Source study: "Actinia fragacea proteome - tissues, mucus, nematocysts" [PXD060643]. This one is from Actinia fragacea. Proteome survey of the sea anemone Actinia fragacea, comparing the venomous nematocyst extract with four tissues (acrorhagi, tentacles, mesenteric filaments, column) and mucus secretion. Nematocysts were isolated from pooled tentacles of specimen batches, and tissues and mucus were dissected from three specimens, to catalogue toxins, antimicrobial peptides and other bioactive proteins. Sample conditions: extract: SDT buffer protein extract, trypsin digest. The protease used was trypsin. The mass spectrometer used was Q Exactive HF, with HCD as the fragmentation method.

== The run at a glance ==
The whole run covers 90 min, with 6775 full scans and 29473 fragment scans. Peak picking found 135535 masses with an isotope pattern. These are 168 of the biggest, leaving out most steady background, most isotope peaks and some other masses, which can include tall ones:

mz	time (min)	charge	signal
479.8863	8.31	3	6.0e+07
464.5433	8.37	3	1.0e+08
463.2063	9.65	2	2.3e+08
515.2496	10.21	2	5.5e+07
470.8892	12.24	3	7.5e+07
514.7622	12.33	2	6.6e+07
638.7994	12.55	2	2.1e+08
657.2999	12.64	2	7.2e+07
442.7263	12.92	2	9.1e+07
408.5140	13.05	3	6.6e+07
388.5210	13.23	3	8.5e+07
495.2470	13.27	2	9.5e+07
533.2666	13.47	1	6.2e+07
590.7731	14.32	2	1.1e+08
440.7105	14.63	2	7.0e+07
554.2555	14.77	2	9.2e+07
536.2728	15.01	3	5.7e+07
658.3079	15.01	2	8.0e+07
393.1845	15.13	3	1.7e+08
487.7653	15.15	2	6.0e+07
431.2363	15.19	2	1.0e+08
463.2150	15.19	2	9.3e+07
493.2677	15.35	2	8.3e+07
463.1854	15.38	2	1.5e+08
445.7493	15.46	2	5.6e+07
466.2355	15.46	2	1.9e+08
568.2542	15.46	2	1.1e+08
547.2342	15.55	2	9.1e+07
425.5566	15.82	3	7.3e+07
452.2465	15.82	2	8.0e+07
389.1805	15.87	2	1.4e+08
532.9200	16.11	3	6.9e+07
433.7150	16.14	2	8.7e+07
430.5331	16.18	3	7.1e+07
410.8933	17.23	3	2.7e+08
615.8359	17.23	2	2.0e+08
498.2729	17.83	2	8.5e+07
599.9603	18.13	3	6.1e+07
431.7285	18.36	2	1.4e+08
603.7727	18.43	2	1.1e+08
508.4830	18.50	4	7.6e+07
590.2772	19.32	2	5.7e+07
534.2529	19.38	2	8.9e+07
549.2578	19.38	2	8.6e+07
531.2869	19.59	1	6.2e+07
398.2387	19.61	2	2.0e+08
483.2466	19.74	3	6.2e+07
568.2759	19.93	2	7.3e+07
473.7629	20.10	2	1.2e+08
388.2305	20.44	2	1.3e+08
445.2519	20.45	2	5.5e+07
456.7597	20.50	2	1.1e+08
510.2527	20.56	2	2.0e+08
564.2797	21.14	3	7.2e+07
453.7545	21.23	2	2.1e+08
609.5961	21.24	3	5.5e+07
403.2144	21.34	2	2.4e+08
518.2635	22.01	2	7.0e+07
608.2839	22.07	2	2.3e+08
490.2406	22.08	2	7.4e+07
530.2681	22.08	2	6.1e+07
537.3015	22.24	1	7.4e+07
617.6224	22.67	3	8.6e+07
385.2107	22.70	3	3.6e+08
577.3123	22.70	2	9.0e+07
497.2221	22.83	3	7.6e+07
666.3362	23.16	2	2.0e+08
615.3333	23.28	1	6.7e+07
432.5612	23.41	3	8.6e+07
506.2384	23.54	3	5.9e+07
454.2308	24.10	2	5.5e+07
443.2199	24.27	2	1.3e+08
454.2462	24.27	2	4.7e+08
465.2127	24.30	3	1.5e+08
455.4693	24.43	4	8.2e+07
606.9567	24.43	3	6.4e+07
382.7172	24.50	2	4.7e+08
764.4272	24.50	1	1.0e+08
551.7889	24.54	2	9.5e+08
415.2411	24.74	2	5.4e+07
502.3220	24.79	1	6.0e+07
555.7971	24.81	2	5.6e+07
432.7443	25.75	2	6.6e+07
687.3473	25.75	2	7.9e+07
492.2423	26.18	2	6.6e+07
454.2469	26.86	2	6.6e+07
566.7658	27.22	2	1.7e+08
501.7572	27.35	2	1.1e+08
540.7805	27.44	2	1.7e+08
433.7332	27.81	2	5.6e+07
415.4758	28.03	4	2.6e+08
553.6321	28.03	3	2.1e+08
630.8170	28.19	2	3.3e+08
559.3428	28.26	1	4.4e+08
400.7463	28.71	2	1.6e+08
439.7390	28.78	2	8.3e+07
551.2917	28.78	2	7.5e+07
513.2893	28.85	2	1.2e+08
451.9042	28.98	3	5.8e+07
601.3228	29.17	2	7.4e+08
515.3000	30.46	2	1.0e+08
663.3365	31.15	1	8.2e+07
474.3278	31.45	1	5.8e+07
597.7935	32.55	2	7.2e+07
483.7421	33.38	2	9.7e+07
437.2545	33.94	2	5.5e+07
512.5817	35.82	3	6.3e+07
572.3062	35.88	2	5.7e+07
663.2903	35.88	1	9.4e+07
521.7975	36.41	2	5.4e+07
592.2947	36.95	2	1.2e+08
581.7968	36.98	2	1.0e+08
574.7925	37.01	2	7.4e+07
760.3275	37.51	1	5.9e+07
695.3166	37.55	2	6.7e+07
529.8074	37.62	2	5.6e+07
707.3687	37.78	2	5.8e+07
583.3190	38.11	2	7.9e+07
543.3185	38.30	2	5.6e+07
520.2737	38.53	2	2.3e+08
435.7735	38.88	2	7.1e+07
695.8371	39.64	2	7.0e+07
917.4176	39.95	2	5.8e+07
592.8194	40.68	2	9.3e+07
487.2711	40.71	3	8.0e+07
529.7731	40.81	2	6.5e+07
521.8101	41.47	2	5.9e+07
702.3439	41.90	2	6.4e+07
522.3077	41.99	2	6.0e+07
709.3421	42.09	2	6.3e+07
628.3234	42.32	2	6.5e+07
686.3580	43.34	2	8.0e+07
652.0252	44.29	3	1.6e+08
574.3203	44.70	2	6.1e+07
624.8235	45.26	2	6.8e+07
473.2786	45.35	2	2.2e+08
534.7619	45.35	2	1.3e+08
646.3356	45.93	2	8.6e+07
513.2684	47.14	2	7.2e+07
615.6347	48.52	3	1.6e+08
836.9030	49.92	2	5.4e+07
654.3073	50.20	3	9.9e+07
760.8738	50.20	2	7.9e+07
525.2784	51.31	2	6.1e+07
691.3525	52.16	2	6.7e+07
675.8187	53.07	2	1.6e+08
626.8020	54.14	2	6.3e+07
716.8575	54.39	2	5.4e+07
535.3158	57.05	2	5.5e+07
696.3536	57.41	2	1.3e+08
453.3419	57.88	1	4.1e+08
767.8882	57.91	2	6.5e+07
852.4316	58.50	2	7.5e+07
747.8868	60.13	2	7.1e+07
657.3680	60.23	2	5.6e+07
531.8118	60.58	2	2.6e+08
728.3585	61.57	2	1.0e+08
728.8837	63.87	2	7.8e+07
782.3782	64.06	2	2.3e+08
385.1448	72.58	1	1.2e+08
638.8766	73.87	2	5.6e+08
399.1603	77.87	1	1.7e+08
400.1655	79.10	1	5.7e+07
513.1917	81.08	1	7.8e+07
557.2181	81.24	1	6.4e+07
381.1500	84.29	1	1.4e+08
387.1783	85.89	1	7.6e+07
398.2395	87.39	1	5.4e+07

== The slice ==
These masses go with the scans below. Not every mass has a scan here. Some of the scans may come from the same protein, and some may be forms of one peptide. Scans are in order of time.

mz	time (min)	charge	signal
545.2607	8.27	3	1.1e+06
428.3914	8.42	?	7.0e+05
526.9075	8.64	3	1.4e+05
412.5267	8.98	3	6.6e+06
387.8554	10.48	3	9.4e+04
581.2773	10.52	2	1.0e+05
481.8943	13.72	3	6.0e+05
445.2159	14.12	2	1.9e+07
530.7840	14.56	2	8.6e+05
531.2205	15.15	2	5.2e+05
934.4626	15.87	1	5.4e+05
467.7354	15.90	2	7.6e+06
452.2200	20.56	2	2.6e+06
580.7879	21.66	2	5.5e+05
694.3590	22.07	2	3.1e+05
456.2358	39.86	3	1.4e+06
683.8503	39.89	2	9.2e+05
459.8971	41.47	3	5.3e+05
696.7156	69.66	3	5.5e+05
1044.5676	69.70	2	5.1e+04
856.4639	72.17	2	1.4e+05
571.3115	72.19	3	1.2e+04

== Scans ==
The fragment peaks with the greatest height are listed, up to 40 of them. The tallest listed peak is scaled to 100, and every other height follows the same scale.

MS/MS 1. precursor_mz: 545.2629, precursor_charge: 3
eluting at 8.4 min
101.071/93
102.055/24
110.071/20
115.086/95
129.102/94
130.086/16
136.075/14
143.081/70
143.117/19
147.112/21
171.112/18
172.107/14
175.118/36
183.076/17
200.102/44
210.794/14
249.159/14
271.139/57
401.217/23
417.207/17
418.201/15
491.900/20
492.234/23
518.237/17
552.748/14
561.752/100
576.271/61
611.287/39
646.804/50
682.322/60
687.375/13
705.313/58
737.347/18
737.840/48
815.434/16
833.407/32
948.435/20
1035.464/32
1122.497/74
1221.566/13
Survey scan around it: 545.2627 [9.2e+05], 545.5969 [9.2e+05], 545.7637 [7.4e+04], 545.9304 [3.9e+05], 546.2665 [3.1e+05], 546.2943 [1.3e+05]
First choice: AAQAAVSSDKESANER
Confidence in the match: 0.99
Fragment assignments:
immonium Q: 101.071
immonium E: 102.055
a2: 115.086
b2: 143.081
AV-CO internal: 143.117
AV internal: 171.112
AQ-CO internal: 172.107
y1: 175.118
AQ internal: 200.102
b3: 271.139
y7²⁺: 417.207
y3: 418.201
y9²⁺: 518.237
y10-H2O²⁺: 552.748
y10²⁺: 561.752
y5: 576.271
y11²⁺: 611.287
y12²⁺: 646.804
y13²⁺: 682.322
y6: 705.313
y14-H2O²⁺: 737.347
y14-NH3²⁺: 737.840
y7: 833.407
y8: 948.435
y9: 1035.464
y10: 1122.497
y11: 1221.566

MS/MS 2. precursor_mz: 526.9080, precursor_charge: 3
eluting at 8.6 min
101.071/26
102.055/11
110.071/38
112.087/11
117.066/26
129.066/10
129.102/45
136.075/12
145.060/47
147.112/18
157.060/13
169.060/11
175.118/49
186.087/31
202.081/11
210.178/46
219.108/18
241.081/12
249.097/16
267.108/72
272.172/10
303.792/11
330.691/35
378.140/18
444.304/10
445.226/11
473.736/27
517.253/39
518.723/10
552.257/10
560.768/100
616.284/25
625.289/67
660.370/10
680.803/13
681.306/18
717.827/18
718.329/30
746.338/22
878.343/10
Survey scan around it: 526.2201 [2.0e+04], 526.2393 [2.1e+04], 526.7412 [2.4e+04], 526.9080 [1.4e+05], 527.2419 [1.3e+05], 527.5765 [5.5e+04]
First choice: SGGQESSGNDSELRR
Confidence in the match: 0.99
Fragment assignments:
immonium Q: 101.071
immonium E: 102.055
immonium R-NH3: 112.087
a2: 117.066
b2: 145.060
y1: 175.118
GQ internal: 186.087
b3: 202.081
y5²⁺: 330.691
y3: 444.304
y7²⁺: 445.226
y8²⁺: 473.736
y9²⁺: 517.253
y10-NH3²⁺: 552.257
y10²⁺: 560.768
y11-H2O²⁺: 616.284
y11²⁺: 625.289
y5: 660.370
y12-NH3²⁺: 680.803
y12-NH3²⁺ 13C: 681.306
y13²⁺: 717.827
y13²⁺ 13C: 718.329
y14²⁺: 746.338

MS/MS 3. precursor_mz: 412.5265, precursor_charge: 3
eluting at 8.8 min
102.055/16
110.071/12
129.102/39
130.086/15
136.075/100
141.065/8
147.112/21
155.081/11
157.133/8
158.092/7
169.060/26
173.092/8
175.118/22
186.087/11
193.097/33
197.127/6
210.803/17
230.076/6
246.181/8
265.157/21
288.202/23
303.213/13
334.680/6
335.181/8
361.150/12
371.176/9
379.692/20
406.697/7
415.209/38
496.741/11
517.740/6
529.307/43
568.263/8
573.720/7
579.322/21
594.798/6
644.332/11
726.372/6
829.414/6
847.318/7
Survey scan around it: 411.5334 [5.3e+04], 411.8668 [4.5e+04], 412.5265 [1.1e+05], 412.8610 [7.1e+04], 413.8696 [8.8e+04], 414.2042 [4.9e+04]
First choice: EGGYANDPEKR
Confidence in the match: 0.99
Fragment assignments:
a1: 102.055
immonium Y: 136.075
y1-NH3: 158.092
b2-H2O: 169.060
y1: 175.118
AN internal: 186.087
ND internal: 230.076
y4²⁺: 265.157
y2: 303.213
y6-NH3²⁺: 371.176
y6²⁺: 379.692
y7-NH3²⁺: 406.697
y7²⁺: 415.209
y8²⁺: 496.741
y4: 529.307
y5: 644.332
y7: 829.414

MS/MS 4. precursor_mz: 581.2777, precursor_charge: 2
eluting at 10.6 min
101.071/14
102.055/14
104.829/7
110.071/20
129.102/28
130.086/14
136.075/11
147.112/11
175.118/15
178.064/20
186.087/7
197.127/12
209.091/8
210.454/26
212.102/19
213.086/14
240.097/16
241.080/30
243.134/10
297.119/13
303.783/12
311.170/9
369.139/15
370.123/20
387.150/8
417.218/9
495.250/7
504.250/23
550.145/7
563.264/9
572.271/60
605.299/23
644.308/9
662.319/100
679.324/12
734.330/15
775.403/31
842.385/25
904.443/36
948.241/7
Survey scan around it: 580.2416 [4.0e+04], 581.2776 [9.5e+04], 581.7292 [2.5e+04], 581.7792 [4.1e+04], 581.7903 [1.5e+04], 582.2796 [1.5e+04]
First choice: QEELGTSNQR
Confidence in the match: 0.99
Fragment assignments:
a1: 101.071
immonium E: 102.055
y1: 175.118
b2-H2O: 240.097
b2-NH3: 241.080
EL internal: 243.134
b3-H2O: 369.139
b3-NH3: 370.123
b3: 387.150
y3: 417.218
y4: 504.250
prec-H2O²⁺: 572.271
y5: 605.299
y6-H2O: 644.308
y6: 662.319
y7: 775.403
y8: 904.443

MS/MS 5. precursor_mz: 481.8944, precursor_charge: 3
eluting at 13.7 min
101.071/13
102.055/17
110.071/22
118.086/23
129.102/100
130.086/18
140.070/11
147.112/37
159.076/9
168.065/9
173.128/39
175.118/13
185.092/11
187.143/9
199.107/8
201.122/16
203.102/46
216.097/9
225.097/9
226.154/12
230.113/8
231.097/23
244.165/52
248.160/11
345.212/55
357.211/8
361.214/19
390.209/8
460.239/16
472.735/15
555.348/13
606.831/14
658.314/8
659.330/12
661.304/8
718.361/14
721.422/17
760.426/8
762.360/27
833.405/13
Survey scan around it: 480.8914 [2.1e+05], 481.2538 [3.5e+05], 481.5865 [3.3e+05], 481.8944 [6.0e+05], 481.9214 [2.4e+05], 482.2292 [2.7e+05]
First choice: no confident match

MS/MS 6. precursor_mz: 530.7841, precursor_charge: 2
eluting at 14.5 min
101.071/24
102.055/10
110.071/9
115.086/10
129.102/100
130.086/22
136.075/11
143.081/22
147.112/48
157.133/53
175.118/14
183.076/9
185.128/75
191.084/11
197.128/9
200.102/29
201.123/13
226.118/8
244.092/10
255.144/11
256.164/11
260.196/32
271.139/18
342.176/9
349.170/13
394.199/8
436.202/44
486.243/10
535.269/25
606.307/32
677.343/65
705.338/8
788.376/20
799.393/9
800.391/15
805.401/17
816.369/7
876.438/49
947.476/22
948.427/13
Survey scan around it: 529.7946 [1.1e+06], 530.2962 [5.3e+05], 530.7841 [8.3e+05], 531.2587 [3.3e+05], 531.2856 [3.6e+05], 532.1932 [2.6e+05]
First choice: LAAQAAVSSDK
Confidence in the match: 0.99
Fragment assignments:
immonium Q: 101.071
AA-CO internal: 115.086
y1-H2O: 129.102
y1-NH3: 130.086
AA internal: 143.081
y1: 147.112
a2: 157.133
b2: 185.128
AQ internal: 200.102
b3: 256.164
AAQ internal: 271.139
AAQA internal: 342.176
y3: 349.170
y8-H2O²⁺: 394.199
y4: 436.202
y5: 535.269
y6: 606.307
y7: 677.343
y8-NH3: 788.376
y8: 805.401
y9: 876.438
y10: 947.476

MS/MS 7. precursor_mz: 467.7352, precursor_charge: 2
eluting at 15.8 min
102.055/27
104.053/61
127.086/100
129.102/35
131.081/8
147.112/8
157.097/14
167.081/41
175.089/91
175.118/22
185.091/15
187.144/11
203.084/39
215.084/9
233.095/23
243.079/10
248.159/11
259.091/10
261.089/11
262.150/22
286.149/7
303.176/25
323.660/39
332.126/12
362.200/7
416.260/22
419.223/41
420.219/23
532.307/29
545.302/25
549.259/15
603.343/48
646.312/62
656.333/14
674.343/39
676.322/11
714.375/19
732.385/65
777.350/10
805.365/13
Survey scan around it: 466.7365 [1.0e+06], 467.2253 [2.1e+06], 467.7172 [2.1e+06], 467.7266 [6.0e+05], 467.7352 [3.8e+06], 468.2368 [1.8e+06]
First choice: AMEALGNTK
Confidence in the match: 0.99
Fragment assignments:
immonium E: 102.055
immonium M: 104.053
y1-H2O: 129.102
y1: 147.112
a2: 175.089
b2: 203.084
y2: 248.159
b3: 332.126
y3: 362.200
y4: 419.223
y5: 532.307
y6: 603.343
y7-H2O: 714.375
y7: 732.385

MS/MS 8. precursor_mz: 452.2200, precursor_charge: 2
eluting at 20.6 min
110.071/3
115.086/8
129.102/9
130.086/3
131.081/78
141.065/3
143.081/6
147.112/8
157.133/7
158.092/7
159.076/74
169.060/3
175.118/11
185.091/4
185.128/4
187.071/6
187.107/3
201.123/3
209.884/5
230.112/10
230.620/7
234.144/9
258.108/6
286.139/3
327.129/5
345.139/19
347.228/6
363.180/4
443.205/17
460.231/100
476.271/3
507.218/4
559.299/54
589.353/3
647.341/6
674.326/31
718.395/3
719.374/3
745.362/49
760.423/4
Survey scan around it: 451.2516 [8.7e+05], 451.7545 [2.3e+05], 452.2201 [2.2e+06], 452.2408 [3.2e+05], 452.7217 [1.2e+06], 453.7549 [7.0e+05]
First choice: SAADVPGMR
Confidence in the match: 0.99
Fragment assignments:
AA-CO internal: 115.086
a2: 131.081
b2-H2O: 141.065
AA internal: 143.081
y1-NH3: 158.092
b2: 159.076
y1: 175.118
AD internal: 187.071
b3: 230.112
y4²⁺: 230.620
AAD internal: 258.108
ADV internal: 286.139
b4-H2O: 327.129
b4: 345.139
y3: 363.180
y4-NH3: 443.205
y4: 460.231
y5: 559.299
y6: 674.326
y7: 745.362

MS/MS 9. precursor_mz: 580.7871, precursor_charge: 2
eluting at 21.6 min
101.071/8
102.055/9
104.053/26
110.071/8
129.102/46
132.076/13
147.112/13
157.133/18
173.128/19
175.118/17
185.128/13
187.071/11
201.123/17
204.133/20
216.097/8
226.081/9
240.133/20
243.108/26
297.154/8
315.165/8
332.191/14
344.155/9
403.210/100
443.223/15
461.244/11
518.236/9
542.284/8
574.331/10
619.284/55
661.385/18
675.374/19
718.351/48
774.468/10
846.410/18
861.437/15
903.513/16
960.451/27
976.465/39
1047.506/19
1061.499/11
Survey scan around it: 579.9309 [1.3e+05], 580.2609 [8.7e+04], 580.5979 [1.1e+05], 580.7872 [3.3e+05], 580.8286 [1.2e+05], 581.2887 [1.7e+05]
First choice: VTNQVTDPMR
Confidence in the match: 0.99
Fragment assignments:
immonium Q: 101.071
immonium M: 104.053
a2: 173.128
y1: 175.118
b2: 201.123
TN internal: 216.097
NQ internal: 243.108
b3-H2O: 297.154
b3: 315.165
TNQ internal: 344.155
y3: 403.210
b4: 443.223
y4: 518.236
y5: 619.284
y6: 718.351
y7: 846.410
y8: 960.451
y9: 1061.499

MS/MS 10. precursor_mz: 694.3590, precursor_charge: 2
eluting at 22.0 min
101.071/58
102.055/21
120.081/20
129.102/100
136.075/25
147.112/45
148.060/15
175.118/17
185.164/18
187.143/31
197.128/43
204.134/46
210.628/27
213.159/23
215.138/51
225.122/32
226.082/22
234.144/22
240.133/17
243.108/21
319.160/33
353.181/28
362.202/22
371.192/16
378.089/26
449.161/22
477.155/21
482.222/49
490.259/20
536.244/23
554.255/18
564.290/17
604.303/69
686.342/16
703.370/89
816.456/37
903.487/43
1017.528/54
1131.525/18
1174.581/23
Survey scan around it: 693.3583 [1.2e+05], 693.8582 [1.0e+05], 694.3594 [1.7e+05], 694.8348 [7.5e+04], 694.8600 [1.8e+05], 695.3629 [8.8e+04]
First choice: ELQNSIVNQQSK
Confidence in the match: 0.99
Fragment assignments:
immonium Q: 101.071
a1: 102.055
y1-H2O: 129.102
y1: 147.112
IV-CO internal: 185.164
IV internal: 213.159
a2: 215.138
b2-H2O: 225.122
y2: 234.144
QN internal: 243.108
b3-H2O: 353.181
y3: 362.202
b3: 371.192
y4: 490.259
b5-H2O: 554.255
y10-H2O²⁺: 564.290
y5: 604.303
y6-NH3: 686.342
y6: 703.370
y7: 816.456
y8: 903.487
y9: 1017.528

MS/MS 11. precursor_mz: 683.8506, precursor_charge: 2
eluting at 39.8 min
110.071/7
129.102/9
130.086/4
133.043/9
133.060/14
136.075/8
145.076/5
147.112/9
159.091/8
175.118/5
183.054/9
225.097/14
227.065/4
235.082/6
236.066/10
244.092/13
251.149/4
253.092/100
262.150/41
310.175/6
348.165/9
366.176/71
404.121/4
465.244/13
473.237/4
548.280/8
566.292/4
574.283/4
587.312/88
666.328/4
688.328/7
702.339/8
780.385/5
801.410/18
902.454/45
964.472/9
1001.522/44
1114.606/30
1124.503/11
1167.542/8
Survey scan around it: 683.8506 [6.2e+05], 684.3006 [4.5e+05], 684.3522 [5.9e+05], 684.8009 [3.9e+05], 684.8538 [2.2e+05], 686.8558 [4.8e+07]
First choice: DHLVTVDPLDSR
Confidence in the match: 0.99
Fragment assignments:
immonium H: 110.071
y1: 175.118
a2: 225.097
b2-H2O: 235.082
HL internal: 251.149
b2: 253.092
y2: 262.150
b3-H2O: 348.165
b3: 366.176
b4: 465.244
y4-NH3: 473.237
b5-H2O: 548.280
b5: 566.292
y5: 587.312
y6: 702.339
b7: 780.385
y7: 801.410
y8: 902.454
y9: 1001.522
y10: 1114.606

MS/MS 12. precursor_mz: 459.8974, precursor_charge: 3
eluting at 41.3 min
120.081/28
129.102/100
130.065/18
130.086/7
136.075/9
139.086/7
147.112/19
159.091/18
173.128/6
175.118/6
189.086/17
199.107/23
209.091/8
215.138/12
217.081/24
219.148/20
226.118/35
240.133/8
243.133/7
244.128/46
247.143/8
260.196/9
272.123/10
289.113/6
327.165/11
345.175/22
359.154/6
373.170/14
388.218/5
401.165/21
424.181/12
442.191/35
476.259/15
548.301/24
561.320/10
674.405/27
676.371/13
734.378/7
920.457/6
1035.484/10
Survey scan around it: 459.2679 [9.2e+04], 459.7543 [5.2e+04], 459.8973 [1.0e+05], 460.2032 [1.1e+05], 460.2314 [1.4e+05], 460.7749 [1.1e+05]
First choice: VDKDWWSNSLK
Confidence in the match: 0.90
Fragment assignments:
y1-H2O: 129.102
y1-NH3: 130.086
y1: 147.112
immonium W: 159.091
y2: 260.196
y5: 548.301
y6: 734.378
y7: 920.457
y8: 1035.484

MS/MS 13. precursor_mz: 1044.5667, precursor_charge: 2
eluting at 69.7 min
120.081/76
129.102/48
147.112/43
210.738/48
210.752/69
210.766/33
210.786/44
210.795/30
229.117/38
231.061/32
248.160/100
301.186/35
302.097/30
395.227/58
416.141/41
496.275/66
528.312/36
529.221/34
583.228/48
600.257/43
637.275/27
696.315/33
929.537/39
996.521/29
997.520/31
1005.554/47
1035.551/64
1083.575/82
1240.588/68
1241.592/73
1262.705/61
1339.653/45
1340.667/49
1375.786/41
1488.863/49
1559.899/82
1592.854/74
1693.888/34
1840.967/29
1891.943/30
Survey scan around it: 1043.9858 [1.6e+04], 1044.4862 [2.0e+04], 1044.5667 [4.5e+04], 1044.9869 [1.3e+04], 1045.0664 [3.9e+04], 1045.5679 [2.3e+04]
First choice: DDANLALLTRPELGITFTK
Confidence in the match: 0.99
Fragment assignments:
immonium F: 120.081
y1-H2O: 129.102
y1: 147.112
b2: 231.061
y2: 248.160
b3: 302.097
y3: 395.227
b4: 416.141
y4: 496.275
b5: 529.221
b6-NH3: 583.228
b6: 600.257
b7-NH3: 696.315
y17²⁺: 929.537
y9: 1005.554
prec-H2O²⁺: 1035.551
b10: 1083.575
y11: 1262.705
y12: 1375.786
y13: 1488.863
y14: 1559.899
b15: 1592.854
b16: 1693.888
b17: 1840.967

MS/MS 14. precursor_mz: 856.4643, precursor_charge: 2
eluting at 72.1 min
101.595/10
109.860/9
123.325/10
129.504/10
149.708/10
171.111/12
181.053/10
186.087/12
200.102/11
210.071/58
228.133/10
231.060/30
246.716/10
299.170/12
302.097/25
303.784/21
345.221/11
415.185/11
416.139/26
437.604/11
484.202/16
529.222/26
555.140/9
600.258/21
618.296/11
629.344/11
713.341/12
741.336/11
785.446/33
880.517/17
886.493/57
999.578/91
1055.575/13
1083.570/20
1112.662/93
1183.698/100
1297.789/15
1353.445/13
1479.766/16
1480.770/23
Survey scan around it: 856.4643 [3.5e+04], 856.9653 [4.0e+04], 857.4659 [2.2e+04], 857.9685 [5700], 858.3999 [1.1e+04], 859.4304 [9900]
Relative to scan 13, this peptide measures about 376.20 Da lighter. The peaks in common include that scan's b2, b3, b4, b5, b6 and b10. Moved by the same mass: that scan's y9 to 629.344 (y6 here), y11 to 886.493 (y8 here), y12 to 999.578 (y9 here), y13 to 1112.662 (y10 here), y14 to 1183.698 (y11 here).
First choice: DDANLALLTRPELGIT
Confidence in the match: 0.99
Fragment assignments:
LG internal: 171.111
AN internal: 186.087
NL internal: 228.133
b2: 231.060
ANL internal: 299.170
b3: 302.097
b4: 416.139
b5: 529.222
b6: 600.258
y6: 629.344
b7: 713.341
y7: 785.446
y8: 886.493
y9: 999.578
a10: 1055.575
b10: 1083.570
y10: 1112.662
y11: 1183.698
b14: 1479.766
b14 13C: 1480.770

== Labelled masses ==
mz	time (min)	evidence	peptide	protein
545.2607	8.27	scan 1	AAQAAVSSDKESANER	Cytoplasmic dynein 1 intermediate chain 2-like (A0A6P8IDY1)
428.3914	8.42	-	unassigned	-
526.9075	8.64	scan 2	SGGQESSGNDSELRR	GRIP1-associated protein 1-like (A0A6P8IHP4)
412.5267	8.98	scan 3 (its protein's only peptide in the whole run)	EGGYANDPEKR	Calpain-5-like (A0A6P8IIL7) (rests on one peptide)
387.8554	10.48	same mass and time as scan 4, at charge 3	QEELGTSNQR	GRIP1-associated protein 1-like (A0A6P8IHP4)
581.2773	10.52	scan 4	QEELGTSNQR	GRIP1-associated protein 1-like (A0A6P8IHP4)
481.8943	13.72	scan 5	unassigned	-
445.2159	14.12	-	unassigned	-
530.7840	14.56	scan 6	LAAQAAVSSDK	Cytoplasmic dynein 1 intermediate chain 2-like (A0A6P8IDY1)
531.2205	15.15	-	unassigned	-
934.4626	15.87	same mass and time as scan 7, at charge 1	AMEALGNTK	Melanotransferrin-like (A0A6P8HPN3)
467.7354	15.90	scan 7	AMEALGNTK	Melanotransferrin-like (A0A6P8HPN3)
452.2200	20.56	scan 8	SAADVPGMR	Uncharacterized protein LOC116290940 isoform X2 (A0A6P8HMQ2)
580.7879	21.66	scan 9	VTNQVTDPMR	glycogenin glucosyltransferase (A0A6P8HJB6)
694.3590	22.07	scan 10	ELQNSIVNQQSK	GRIP1-associated protein 1-like (A0A6P8IHP4)
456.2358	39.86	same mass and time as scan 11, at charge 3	DHLVTVDPLDSR	glycogenin glucosyltransferase (A0A6P8HJB6)
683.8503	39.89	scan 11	DHLVTVDPLDSR	glycogenin glucosyltransferase (A0A6P8HJB6)
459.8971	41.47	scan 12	VDKDWWSNSLK	Uncharacterized protein LOC116290940 isoform X2 (A0A6P8HMQ2)
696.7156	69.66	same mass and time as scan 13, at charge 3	DDANLALLTRPELGITFTK	glycogenin glucosyltransferase (A0A6P8HJB6)
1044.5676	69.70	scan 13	DDANLALLTRPELGITFTK	glycogenin glucosyltransferase (A0A6P8HJB6)
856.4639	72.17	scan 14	DDANLALLTRPELGIT	glycogenin glucosyltransferase (A0A6P8HJB6)
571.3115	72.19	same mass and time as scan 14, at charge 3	DDANLALLTRPELGIT	glycogenin glucosyltransferase (A0A6P8HJB6)

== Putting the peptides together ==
- Scans 1 and 6: 2 peptides of Cytoplasmic dynein 1 intermediate chain 2-like (LOC116300080, A0A6P8IDY1, Actinia tenebrosa). These scans cover residues 35-51 of its 613 residues.
- Scans 2, 4 and 10: 3 peptides of GRIP1-associated protein 1-like (LOC116301429, A0A6P8IHP4, Actinia tenebrosa). These scans cover residues 120-134, 425-434 and 448-459 of its 1003 residues.
- Scans 8 and 12: 2 peptides of Uncharacterized protein LOC116290940 isoform X2 (LOC116290940, A0A6P8HMQ2, Actinia tenebrosa). These scans cover residues 837-847 and 1262-1270 of its 1763 residues.
- Scans 9, 11, 13 and 14: 4 peptides of glycogenin glucosyltransferase (LOC116291870, A0A6P8HJB6, Actinia tenebrosa). These scans cover residues 44-53 and 61-91 of its 446 residues.